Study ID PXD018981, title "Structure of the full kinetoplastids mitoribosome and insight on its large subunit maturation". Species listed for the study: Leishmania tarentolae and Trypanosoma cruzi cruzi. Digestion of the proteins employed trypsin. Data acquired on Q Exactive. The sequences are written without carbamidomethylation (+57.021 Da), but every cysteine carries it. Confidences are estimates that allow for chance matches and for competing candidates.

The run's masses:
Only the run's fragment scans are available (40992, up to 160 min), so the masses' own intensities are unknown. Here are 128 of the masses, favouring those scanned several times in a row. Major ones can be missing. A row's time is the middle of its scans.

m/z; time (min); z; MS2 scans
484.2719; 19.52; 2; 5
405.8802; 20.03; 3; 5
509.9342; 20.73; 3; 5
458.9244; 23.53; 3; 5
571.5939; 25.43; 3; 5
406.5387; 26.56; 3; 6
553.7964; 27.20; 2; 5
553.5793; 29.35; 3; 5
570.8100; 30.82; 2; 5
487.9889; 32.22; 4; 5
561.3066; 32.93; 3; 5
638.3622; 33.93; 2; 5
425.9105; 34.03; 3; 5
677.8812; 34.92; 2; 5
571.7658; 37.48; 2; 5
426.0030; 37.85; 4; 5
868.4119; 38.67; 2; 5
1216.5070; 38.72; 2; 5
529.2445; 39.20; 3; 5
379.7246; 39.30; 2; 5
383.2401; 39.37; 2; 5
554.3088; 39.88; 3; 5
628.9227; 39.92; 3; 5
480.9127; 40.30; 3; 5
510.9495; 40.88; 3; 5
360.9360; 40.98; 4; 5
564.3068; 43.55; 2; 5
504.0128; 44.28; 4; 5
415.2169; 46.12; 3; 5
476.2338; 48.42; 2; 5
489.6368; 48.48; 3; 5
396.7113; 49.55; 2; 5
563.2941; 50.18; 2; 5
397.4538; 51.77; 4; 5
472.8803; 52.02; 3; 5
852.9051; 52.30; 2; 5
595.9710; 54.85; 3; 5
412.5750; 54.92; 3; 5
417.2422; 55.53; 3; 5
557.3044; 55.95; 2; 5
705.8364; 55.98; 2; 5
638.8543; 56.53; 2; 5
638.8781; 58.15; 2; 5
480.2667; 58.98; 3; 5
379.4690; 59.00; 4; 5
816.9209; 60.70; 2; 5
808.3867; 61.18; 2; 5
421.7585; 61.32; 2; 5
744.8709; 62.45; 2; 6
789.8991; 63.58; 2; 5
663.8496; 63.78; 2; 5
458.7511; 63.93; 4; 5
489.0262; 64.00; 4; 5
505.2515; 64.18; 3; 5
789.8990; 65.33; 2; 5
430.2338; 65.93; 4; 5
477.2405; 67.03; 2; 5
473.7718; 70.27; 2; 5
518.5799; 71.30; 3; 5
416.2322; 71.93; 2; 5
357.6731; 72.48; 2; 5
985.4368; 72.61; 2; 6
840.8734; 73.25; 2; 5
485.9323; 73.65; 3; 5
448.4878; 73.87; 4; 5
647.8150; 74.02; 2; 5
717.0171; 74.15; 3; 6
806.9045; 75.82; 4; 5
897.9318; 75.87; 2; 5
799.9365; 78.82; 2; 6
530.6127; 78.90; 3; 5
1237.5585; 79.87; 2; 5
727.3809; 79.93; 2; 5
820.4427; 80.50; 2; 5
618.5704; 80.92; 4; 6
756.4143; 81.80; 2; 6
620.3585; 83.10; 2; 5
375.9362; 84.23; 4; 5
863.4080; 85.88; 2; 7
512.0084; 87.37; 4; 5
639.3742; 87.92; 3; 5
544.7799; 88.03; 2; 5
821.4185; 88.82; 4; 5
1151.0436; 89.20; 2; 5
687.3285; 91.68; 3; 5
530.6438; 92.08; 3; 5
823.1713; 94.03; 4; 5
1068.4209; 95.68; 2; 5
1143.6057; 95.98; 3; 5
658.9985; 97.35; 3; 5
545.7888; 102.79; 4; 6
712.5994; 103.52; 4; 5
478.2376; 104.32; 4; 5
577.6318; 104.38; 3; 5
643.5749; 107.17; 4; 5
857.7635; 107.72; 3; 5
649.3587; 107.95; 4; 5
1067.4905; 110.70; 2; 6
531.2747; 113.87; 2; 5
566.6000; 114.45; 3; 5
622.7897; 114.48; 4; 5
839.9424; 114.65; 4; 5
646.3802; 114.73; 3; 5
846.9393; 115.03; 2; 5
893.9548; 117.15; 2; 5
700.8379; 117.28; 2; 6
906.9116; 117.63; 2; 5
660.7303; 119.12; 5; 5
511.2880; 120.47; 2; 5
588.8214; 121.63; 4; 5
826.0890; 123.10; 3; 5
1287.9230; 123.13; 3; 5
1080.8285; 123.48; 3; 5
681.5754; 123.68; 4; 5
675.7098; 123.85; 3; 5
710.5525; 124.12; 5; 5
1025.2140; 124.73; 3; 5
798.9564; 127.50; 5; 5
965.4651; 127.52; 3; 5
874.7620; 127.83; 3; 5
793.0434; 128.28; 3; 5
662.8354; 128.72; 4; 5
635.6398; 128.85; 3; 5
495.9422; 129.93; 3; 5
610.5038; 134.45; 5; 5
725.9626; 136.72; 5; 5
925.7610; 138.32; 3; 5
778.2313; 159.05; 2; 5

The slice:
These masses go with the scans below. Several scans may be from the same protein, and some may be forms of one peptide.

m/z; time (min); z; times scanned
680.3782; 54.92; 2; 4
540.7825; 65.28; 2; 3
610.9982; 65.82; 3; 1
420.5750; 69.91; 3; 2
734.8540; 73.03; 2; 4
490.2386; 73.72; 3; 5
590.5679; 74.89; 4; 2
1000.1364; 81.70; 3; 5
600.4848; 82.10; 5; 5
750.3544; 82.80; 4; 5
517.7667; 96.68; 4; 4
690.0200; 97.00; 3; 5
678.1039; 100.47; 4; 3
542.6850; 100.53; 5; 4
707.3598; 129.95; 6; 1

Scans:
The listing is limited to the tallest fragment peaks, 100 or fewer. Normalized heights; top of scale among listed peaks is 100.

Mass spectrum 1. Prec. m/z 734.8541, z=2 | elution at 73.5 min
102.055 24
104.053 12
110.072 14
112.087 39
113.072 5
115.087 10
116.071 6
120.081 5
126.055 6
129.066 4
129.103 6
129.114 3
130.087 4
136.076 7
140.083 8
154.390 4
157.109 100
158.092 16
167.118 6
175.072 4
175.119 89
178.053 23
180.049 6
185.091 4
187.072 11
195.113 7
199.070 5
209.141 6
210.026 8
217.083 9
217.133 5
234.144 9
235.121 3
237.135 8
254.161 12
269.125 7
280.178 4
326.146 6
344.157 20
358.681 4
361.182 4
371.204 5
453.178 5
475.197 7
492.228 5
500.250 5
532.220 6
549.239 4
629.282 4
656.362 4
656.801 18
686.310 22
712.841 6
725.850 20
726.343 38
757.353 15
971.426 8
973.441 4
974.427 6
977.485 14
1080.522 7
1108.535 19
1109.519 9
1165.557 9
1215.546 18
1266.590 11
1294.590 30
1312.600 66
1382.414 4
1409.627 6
ID: RPPFGTTYGMGER - 0.99
Annotation: y1 (175.119); y3 (361.182); y4 (492.228); y5 (549.239); y9 (971.426); y11 (1215.546); y12 (1312.600); y12 2+ (656.801); b2 (254.161); b6 (656.362); b9 (977.485); b10 (1108.535); b11 (1165.557); b12 (1294.590); y1-H2O (157.109); y1-NH3 (158.092); y3-NH3 (344.157); y4-NH3 (475.197); y5-NH3 (532.220); b2-NH3 (237.135); a1 (129.114); a12 (1266.590); prec-H2O 2+ (725.850); prec-NH3 2+ (726.343); int. PP-CO (167.118); int. GE (187.072); int. PP (195.113); int. TYGM (453.178); int. PPFGT (500.250); imm(E) (102.055); imm(M) (104.053); imm(R-NH3) (112.087); imm(F) (120.081); imm(Y) (136.076)

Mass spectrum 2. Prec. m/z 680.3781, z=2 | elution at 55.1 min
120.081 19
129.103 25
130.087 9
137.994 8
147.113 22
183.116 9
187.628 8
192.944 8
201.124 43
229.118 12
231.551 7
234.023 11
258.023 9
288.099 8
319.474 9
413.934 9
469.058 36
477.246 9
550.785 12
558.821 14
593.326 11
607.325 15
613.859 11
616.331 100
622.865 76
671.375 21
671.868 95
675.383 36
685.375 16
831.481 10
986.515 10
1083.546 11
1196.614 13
ID: DISGRRPGNFIK - 0.99
Annotation: y1 (147.113); y6 (675.383); y7 (831.481); y11 2+ (622.865); b2 (229.118); b6 (685.375); b9 2+ (477.246); b10 2+ (550.785); b11 2+ (607.325); y1-H2O (129.103); y1-NH3 (130.087); y11-H2O 2+ (613.859); b11-NH3 (1196.614); a2 (201.124); prec-H2O 2+ (671.375); prec-NH3 2+ (671.868); imm(F) (120.081)

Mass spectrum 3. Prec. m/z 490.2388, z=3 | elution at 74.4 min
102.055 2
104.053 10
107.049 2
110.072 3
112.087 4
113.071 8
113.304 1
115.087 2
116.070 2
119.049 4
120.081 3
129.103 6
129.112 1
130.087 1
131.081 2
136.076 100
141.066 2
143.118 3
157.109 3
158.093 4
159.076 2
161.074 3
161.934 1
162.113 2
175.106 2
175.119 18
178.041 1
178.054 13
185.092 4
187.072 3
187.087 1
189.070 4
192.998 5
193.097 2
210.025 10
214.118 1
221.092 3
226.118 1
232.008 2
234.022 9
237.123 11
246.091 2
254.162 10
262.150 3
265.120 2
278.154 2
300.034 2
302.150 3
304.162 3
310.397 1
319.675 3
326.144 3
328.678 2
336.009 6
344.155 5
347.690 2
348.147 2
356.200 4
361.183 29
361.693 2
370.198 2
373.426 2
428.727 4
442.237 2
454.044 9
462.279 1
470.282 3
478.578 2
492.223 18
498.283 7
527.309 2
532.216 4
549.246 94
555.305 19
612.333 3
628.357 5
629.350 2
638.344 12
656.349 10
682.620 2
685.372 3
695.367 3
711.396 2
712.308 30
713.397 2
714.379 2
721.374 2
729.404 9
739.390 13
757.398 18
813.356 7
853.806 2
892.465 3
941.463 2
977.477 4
Same neutral mass as scan 1, in a different charge state. Shared peaks include that scan's b2, b6, b9, y1, y3, y4 and y5.
ID: RPPFGTTYGMGER - 0.99
Annotation: y1 (175.119); y2 (304.162); y3 (361.183); y4 (492.223); y5 (549.246); y6 (712.308); y7 (813.356); b2 (254.162); b4 (498.283); b5 (555.305); b5 2+ (278.154); b6 (656.349); b6 2+ (328.678); b7 (757.398); b9 (977.477); y1-H2O (157.109); y1-NH3 (158.093); y3-NH3 (344.155); y5-NH3 (532.216); y6-NH3 2+ (348.147); b6-H2O (638.344); b6-H2O 2+ (319.675); b7-H2O (739.390); b7-H2O 2+ (370.198); a1 (129.112); a5 (527.309); a6 (628.357); a7 (729.404); int. GT-CO (131.081); int. GT-H2O (141.066); int. GT (159.076); int. GM-CO (161.074); int. GE (187.072); int. GM (189.070); int. YG-CO (193.097); int. YG (221.092); int. TY-CO (237.123); int. GMG (246.091); int. TY (265.120); int. PFG (302.150); imm(E) (102.055); imm(M) (104.053); imm(R-NH3) (112.087); imm(F) (120.081); imm(Y) (136.076)

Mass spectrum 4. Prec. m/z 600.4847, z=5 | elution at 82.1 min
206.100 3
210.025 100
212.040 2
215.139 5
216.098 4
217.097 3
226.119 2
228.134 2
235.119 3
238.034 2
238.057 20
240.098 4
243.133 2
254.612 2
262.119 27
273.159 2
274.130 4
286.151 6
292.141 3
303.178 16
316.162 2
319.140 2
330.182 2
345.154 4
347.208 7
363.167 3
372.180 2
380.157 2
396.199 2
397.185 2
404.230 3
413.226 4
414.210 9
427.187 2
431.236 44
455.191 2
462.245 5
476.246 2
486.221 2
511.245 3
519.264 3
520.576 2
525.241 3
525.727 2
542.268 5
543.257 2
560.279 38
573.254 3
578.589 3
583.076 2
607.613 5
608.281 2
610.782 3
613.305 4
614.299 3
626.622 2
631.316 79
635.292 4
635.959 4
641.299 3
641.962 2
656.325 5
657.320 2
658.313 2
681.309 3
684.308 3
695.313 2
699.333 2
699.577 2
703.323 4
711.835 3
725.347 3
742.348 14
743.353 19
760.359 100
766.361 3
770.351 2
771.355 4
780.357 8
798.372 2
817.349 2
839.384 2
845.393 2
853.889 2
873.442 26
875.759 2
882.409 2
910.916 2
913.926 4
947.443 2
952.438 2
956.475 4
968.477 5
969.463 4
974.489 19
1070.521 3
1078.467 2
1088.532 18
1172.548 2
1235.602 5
ID: GFGLGPHGHSPQHDTTHFNTLEAEQQR - 0.99
Annotation: y2 (303.178); y3 (431.236); y4 (560.279); y5 (631.316); y5 2+ (316.162); y6 (760.359); y7 (873.442); y8 (974.489); y9 (1088.532); y10 (1235.602); y14 2+ (845.393); y15 2+ (913.926); b3 (262.119); b10 (947.443); b17 2+ (882.409); y2-NH3 (286.151); y3-H2O (413.226); y4-H2O (542.268); y4-NH3 (543.257); y5-H2O (613.305); y6-H2O (742.348); y8-H2O (956.475); y9-H2O (1070.521); b5-H2O (414.210); int. TL (215.139); int. NT (216.098); int. PQ (226.119); int. GLG (228.134); int. PH (235.119); int. LE (243.133); int. GPH (292.141); int. FNT-H2O (345.154); int. FNT (363.167); int. HDTT (455.191)

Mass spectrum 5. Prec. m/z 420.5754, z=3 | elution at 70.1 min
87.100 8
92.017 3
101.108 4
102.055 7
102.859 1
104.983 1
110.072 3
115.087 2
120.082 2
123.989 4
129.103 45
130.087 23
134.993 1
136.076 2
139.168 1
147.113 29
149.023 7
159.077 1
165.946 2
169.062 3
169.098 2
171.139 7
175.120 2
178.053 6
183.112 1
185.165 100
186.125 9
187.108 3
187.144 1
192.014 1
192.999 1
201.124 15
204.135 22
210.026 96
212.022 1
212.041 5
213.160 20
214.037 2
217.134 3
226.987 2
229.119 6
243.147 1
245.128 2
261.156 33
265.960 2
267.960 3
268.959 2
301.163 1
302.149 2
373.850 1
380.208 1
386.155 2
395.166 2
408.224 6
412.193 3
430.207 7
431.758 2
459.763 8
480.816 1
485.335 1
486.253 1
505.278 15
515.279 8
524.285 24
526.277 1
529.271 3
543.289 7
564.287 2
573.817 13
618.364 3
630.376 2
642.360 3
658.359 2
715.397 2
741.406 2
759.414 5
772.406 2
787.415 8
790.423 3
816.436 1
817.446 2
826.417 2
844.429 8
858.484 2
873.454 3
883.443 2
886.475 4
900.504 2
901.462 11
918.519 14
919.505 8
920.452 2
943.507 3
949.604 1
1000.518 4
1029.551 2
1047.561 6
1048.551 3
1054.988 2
ID: IVEGSRLPFGGK - 0.99
Annotation: y1 (147.113); y2 (204.135); y3 (261.156); y4 (408.224); y5 (505.278); y6 (618.364); y9 (918.519); y9 2+ (459.763); y10 (1047.561); y10 2+ (524.285); y11 2+ (573.817); b2 (213.160); b5 (486.253); b6 (642.360); y1-H2O (129.103); y1-NH3 (130.087); y2-H2O (186.125); y2-NH3 (187.108); y3-H2O (243.147); y9-H2O (900.504); y10-H2O (1029.551); y10-H2O 2+ (515.279); a2 (185.165); int. VE-CO (201.124); int. PF-CO (217.134); int. VE (229.119); int. PF (245.128); int. GSR (301.163); int. PFG (302.149); int. EGSR (430.207); imm(K) (101.108); imm(E) (102.055); imm(F) (120.082)

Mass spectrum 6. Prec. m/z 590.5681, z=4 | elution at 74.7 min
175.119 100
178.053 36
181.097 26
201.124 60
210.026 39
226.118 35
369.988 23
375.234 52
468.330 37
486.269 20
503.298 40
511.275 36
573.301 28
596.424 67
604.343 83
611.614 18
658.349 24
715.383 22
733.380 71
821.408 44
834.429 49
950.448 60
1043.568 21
ID: DISGRRPGNFIKSPTETQSLR - 0.90
Annotation: y1 (175.119); y3 (375.234); y4 (503.298); y5 (604.343); y6 (733.380); y7 (834.429); y4-NH3 (486.269); y6-H2O (715.383); a2 (201.124)
Another precursor seems to contribute: RVVLKPQEYFAQHR, 3+, precursor 591.00. Ions: b4 (468.330); y4 (511.275); b5 (596.424); y6 (821.408); y7 (950.448)

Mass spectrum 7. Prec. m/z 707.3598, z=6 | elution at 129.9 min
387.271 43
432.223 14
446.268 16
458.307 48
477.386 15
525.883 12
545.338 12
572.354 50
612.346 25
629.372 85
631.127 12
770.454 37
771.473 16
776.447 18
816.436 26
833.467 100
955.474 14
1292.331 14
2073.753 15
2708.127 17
ID: GFGLGPHGHSPQHDTTHFNTLEAEQQRVNVLGFGNALVR selected as M+1 - 0.55 or none of these - 0.45
Annotation: y3 (387.271); y4 (458.307); y5 (572.354); y6 (629.372); y7 (776.447); y8 (833.467); b5 (432.223); y6-NH3 (612.346); y8-NH3 (816.436)

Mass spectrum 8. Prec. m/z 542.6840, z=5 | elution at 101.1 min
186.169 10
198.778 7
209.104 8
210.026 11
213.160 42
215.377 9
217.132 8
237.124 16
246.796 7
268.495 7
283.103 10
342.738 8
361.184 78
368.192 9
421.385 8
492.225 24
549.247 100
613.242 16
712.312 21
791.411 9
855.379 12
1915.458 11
Against scan 3, this peptide measures about 1240.69 Da heavier. Recurring here: that scan's y3, y4, y5 and y6.
ID: IVEGSRLPFGGKRPPFGTTYGMGER - 0.60 or none of these - 0.40
Annotation: y3 (361.184); y4 (492.225); y5 (549.247); y6 (712.312); b2 (213.160)

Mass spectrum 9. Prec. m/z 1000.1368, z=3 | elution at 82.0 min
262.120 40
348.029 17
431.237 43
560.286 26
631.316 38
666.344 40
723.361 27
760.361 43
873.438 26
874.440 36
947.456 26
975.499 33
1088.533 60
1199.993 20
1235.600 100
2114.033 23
Same neutral mass as scan 4, in a different charge state and at about the same time. Recurring here: scan 4's b10, y3, y4, y5, y6, y7, y9 and y10.
ID: GFGLGPHGHSPQHDTTHFNTLEAEQQR - 0.90
Annotation: y3 (431.237); y4 (560.286); y5 (631.316); y6 (760.361); y7 (873.438); y9 (1088.533); y10 (1235.600); b3 (262.120); b7 (666.344); b8 (723.361); b10 (947.456)

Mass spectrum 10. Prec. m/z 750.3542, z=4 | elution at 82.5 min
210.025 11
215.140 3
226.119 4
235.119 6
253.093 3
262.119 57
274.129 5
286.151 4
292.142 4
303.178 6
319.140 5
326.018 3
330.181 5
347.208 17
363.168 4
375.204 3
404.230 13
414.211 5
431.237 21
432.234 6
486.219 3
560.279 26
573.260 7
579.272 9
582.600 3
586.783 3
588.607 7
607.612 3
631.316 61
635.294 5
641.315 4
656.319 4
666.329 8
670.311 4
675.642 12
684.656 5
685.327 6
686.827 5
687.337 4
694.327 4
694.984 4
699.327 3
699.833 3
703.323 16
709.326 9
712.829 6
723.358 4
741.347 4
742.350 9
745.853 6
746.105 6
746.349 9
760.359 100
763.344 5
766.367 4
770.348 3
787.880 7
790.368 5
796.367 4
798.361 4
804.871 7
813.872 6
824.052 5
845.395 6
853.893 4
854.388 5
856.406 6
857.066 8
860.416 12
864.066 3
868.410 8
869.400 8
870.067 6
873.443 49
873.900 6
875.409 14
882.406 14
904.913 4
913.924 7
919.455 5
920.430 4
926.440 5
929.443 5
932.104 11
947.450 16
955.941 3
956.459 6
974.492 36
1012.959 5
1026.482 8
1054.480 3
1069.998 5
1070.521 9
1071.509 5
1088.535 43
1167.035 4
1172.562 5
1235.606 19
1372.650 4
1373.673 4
Same neutral mass as scan 4, in a different charge state and at about the same time. The peaks in common include scan 4's y5, y6, y7, y8, y9, y10, y14 2+ and y15 2+.
ID: GFGLGPHGHSPQHDTTHFNTLEAEQQR - 0.99
Annotation: y2 (303.178); y3 (431.237); y4 (560.279); y5 (631.316); y6 (760.359); y7 (873.443); y8 (974.492); y9 (1088.535); y10 (1235.606); y11 (1372.650); y11 2+ (686.827); y13 2+ (787.880); y14 2+ (845.395); y15 2+ (913.924); y17 2+ (1026.482); y17 3+ (684.656); y18 2+ (1069.998); y20 2+ (1167.035); y21 3+ (824.052); y22 3+ (856.406); y23 3+ (875.409); y25 3+ (932.104); y25 4+ (699.327); b3 (262.119); b4 (375.204); b7 (666.329); b8 (723.358); b9 (860.416); b10 (947.450); b12 (1172.562); b12 2+ (586.783); b14 2+ (712.829); b15 2+ (763.344); b16 2+ (813.872); b17 2+ (882.406); b17 3+ (588.607); b18 2+ (955.941); b19 2+ (1012.959); b19 3+ (675.642); b20 3+ (709.326); y2-NH3 (286.151); y6-H2O (742.350); y9-H2O (1070.521); y9-NH3 (1071.509); y15-H2O 2+ (904.913); b5-H2O (414.211); b10-H2O (929.443); b16-H2O 2+ (804.871); b17-NH3 2+ (873.900); b20-H2O 2+ (1054.480); a4 (347.208); a10 (919.455); prec-H2O 4+ (745.853); prec-NH3 4+ (746.105); int. TL (215.140); int. PQ (226.119); int. PH (235.119); int. HD (253.093); int. GPH (292.142); int. FNT (363.168)

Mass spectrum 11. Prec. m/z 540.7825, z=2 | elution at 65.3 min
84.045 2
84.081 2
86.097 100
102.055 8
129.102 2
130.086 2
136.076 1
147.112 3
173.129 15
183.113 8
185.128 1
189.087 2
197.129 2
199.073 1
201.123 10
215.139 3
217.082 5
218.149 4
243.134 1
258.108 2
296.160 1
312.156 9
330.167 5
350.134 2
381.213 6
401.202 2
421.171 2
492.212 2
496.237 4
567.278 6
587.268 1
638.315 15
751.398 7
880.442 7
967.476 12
ID: ISEIAADYAK - 0.99
Annotation: y1 (147.112); y2 (218.149); y3 (381.213); y4 (496.237); y5 (567.278); y6 (638.315); y7 (751.398); y8 (880.442); y9 (967.476); b2 (201.123); b3 (330.167); y1-H2O (129.102); y1-NH3 (130.086); b2-H2O (183.113); b3-H2O (312.156); a2 (173.129); int. IA (185.128); int. SE-CO (189.087); int. SE-H2O (199.073); int. EI-CO (215.139); int. SE (217.082); int. EI (243.134); int. AAD (258.108); int. ADY (350.134); int. SEIA (401.202); int. AADY (421.171); imm(E-H2O) (84.045); imm(K-NH3) (84.081); imm(L/I) (86.097); imm(E) (102.055); imm(Y) (136.076)

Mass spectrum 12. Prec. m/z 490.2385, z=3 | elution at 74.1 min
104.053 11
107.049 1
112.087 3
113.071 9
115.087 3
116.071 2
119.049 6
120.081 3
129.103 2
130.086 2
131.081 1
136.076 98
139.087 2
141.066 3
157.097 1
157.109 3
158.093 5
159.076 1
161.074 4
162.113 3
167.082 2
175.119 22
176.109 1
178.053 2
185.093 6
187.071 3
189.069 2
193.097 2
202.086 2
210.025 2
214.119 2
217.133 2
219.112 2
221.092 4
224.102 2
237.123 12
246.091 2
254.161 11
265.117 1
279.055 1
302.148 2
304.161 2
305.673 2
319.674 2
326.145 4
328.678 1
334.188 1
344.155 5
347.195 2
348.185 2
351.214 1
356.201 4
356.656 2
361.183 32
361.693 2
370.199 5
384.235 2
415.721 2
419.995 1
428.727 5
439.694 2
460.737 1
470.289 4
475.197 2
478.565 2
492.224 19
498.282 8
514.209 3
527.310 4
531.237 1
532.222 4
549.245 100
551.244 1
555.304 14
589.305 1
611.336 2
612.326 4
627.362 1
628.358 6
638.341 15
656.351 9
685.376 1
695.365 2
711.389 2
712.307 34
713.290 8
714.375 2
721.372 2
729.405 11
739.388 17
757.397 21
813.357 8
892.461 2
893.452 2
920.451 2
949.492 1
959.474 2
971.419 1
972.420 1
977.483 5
The same neutral mass as scan 1, at another charge. Shared peaks include that scan's b2, b6, b9, y1, y3, y4, y5 and y9.
ID: RPPFGTTYGMGER - 0.99
Annotation: y1 (175.119); y2 (304.161); y3 (361.183); y4 (492.224); y5 (549.245); y6 (712.307); y6 2+ (356.656); y7 (813.357); y9 (971.419); b2 (254.161); b3 (351.214); b3 2+ (176.109); b4 (498.282); b5 (555.304); b6 (656.351); b6 2+ (328.678); b7 (757.397); b8 (920.451); b8 2+ (460.737); b9 (977.483); y1-H2O (157.109); y1-NH3 (158.093); y3-NH3 (344.155); y4-NH3 (475.197); y5-H2O (531.237); y5-NH3 (532.222); y10-NH3 2+ (551.244); b3-NH3 (334.188); b6-H2O (638.341); b6-H2O 2+ (319.674); b7-H2O (739.388); b7-H2O 2+ (370.199); b9-H2O (959.474); a4 (470.289); a5 (527.310); a6 (628.358); a7 (729.405); a8 (892.461); a9 (949.492); int. GT-CO (131.081); int. GT-H2O (141.066); int. GT (159.076); int. GM-CO (161.074); int. GE (187.071); int. GM (189.069); int. YG-CO (193.097); int. YG (221.092); int. TY-CO (237.123); int. GMG (246.091); int. TY (265.117); int. PFG (302.148); imm(M) (104.053); imm(R-NH3) (112.087); imm(F) (120.081); imm(Y) (136.076); y9 isotope (972.420)

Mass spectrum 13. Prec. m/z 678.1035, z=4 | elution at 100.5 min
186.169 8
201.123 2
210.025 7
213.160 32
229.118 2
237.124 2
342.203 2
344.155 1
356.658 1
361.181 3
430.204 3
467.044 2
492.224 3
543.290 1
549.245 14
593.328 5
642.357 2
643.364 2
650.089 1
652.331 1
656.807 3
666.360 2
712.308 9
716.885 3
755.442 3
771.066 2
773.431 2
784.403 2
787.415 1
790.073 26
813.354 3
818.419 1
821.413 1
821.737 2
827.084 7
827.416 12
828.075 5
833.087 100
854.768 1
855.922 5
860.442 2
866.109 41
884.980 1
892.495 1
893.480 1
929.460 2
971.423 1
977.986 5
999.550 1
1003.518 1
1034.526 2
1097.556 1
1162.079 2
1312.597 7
Against scan 3, this peptide measures about 1240.69 Da heavier. Shared peaks include scan 3's y3, y4, y5, y6 and y7.
ID: IVEGSRLPFGGKRPPFGTTYGMGER - 0.99
Annotation: y3 (361.181); y4 (492.224); y5 (549.245); y6 (712.308); y6 2+ (356.658); y7 (813.354); y9 (971.423); y12 (1312.597); y12 2+ (656.807); y15 2+ (827.416); y16 2+ (855.922); y17 2+ (929.460); y18 2+ (977.986); y18 3+ (652.331); y19 2+ (1034.526); y21 3+ (771.066); y22 3+ (790.073); y23 3+ (833.087); y24 3+ (866.109); b2 (213.160); b3 (342.203); b6 (642.357); b7 (755.442); y3-NH3 (344.155); int. VE-CO (201.123); int. VE (229.118); int. EGSR (430.204); int. PFGGKR (643.364)

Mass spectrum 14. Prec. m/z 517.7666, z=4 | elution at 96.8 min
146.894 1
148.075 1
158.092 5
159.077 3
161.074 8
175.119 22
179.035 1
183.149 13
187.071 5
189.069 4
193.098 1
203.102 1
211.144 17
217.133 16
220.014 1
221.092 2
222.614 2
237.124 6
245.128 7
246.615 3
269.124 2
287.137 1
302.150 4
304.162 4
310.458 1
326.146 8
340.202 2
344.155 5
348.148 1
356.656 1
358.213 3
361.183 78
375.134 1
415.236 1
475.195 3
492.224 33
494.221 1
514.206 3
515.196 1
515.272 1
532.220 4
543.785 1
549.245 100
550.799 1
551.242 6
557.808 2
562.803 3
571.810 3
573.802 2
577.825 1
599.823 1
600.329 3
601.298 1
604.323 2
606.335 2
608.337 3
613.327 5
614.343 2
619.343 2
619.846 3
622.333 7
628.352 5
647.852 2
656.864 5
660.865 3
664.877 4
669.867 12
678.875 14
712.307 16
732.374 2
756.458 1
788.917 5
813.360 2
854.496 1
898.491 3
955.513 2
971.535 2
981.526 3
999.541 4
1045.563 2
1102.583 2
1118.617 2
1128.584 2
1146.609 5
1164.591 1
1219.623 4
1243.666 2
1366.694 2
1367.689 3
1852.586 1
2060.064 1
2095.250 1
Compared with scan 3, this peptide measures about 599.34 Da heavier. Shared peaks include that scan's y1, y2, y3, y4, y5, y6 and y7. Shifted by that mass, divided by the ion's charge: that scan's b5 2+ to 577.825 (b11 2+ here), b6 2+ to 628.352 (b12 2+ here).
ID: LPFGGKRPPFGTTYGMGER - 0.99
Annotation: y1 (175.119); y2 (304.162); y3 (361.183); y4 (492.224); y4 2+ (246.615); y5 (549.245); y6 (712.307); y6 2+ (356.656); y7 (813.360); b2 (211.144); b3 (358.213); b4 (415.236); b7 (756.458); b11 2+ (577.825); b12 2+ (628.352); b13 2+ (678.875); b15 2+ (788.917); y1-NH3 (158.092); y2-NH3 (287.137); y3-NH3 (344.155); y4-NH3 (475.195); y5-NH3 (532.220); y6-NH3 2+ (348.148); y10-NH3 2+ (551.242); b3-H2O (340.202); b12-H2O 2+ (619.343); b13-H2O 2+ (669.867); a2 (183.149); int. GT (159.077); int. GM-CO (161.074); int. GE (187.071); int. GM (189.069); int. YG-CO (193.098); int. TT (203.102); int. PF-CO (217.133); int. YG (221.092); int. PF (245.128); int. PFG (302.150); int. GMGE (375.134); int. PPFGTT (601.298); b12-H2O 2+ isotope (619.846)

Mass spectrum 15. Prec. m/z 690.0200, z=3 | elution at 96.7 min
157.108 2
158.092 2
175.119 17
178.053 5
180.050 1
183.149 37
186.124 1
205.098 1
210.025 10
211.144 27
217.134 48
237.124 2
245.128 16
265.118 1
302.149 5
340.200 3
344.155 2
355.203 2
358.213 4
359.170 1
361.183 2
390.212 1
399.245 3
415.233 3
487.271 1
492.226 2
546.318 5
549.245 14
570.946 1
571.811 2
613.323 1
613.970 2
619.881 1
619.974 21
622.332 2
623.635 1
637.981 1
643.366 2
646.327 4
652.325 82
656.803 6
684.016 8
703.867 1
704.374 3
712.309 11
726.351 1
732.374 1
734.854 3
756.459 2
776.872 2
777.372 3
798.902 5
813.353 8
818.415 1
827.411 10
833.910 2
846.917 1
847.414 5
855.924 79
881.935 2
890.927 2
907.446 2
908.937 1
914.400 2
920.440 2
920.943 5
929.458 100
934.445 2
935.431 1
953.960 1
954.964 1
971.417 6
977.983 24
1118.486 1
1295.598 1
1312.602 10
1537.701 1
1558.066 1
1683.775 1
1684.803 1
Same neutral mass as scan 14, in a different charge state and at about the same time. The peaks in common include scan 14's b3, b4, y1, y3, y4, y5, y6 and y7.
ID: LPFGGKRPPFGTTYGMGER - 0.99
Annotation: y1 (175.119); y3 (361.183); y4 (492.226); y5 (549.245); y6 (712.309); y7 (813.353); y8 (914.400); y9 (971.417); y10 (1118.486); y12 (1312.602); y12 2+ (656.803); y13 2+ (734.854); y14 2+ (798.902); y15 2+ (827.411); y16 2+ (855.924); y17 2+ (929.458); y17 3+ (619.974); y18 2+ (977.983); y18 3+ (652.325); b2 (211.144); b3 (358.213); b4 (415.233); y1-H2O (157.108); y1-NH3 (158.092); y3-NH3 (344.155); y16-H2O 2+ (846.917); y16-NH3 2+ (847.414); y17-NH3 2+ (920.943); b3-H2O (340.200); a2 (183.149); prec-H2O 3+ (684.016); int. GK (186.124); int. FG (205.098); int. PF-CO (217.134); int. TY-CO (237.124); int. PF (245.128); int. TY (265.118); int. PFG (302.149); int. PFGG (359.170); int. FGGK (390.212); int. GGKR (399.245); int. PFGGKR (643.366)

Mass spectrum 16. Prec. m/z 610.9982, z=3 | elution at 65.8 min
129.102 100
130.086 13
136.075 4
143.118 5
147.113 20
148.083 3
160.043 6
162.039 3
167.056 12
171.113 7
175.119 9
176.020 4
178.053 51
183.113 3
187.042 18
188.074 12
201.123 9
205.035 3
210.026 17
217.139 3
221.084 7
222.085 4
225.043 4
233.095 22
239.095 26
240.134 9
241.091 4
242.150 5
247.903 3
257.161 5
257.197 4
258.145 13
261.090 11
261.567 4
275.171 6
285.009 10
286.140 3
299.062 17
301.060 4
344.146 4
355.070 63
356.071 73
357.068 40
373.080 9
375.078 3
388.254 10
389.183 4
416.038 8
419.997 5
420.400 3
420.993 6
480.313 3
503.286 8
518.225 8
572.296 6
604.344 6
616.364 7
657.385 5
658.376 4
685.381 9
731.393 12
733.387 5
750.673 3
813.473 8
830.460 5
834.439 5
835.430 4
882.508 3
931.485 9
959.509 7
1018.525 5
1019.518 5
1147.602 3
Compared with scan 6, the neutral mass is about 528.27 Da lighter. The peaks in common include scan 6's y1, y5, y6 and y7.
ID: RPGNFIKSPTETQSLR - 0.90
Annotation: y1 (175.119); y5 (604.344); y6 (733.387); y7 (834.439); y8 (931.485); y9 (1018.525); b5 (572.296); b6 (685.381); b7 (813.473); b8-H2O (882.508); a6 (657.385)

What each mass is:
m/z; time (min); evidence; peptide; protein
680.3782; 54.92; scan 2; DISGRRPGNFIK; Uncharacterized protein (A0A640KCQ4)
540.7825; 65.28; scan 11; ISEIAADYAK; Uncharacterized protein (A0A640KCQ4)
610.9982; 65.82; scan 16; RPGNFIKSPTETQSLR; Uncharacterized protein (A0A640KCQ4)
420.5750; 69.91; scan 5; IVEGSRLPFGGK; Uncharacterized protein (A0A640KCQ4)
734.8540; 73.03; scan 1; RPPFGTTYGMGER; Uncharacterized protein (A0A640KCQ4)
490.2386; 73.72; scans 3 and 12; RPPFGTTYGMGER; Uncharacterized protein (A0A640KCQ4)
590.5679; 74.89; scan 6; DISGRRPGNFIKSPTETQSLR; Uncharacterized protein (A0A640KCQ4)
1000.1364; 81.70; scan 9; GFGLGPHGHSPQHDTTHFNTLEAEQQR; Uncharacterized protein (A0A640KCQ4)
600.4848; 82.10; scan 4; GFGLGPHGHSPQHDTTHFNTLEAEQQR; Uncharacterized protein (A0A640KCQ4)
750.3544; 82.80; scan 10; GFGLGPHGHSPQHDTTHFNTLEAEQQR; Uncharacterized protein (A0A640KCQ4)
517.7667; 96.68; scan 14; LPFGGKRPPFGTTYGMGER; Uncharacterized protein (A0A640KCQ4)
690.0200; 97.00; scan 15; LPFGGKRPPFGTTYGMGER; Uncharacterized protein (A0A640KCQ4)
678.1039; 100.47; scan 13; IVEGSRLPFGGKRPPFGTTYGMGER; Uncharacterized protein (A0A640KCQ4)
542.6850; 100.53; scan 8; IVEGSRLPFGGKRPPFGTTYGMGER (uncertain); Uncharacterized protein (A0A640KCQ4), if the peptide is right
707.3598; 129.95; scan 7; GFGLGPHGHSPQHDTTHFNTLEAEQQRVNVLGFGNALVR selected as M+1 (uncertain); Uncharacterized protein (A0A640KCQ4), if the peptide is right

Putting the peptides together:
- Scans 1, 2, 3, 4, 5, 6, 9, 10, 11, 12, 13, 14, 15 and 16: 9 peptides of Uncharacterized protein (LtaPh_1612200, A0A640KCQ4). These scans cover residues 943-963 and 994-1055 of its 1813 residues. Scans 7 and 8 may belong here too.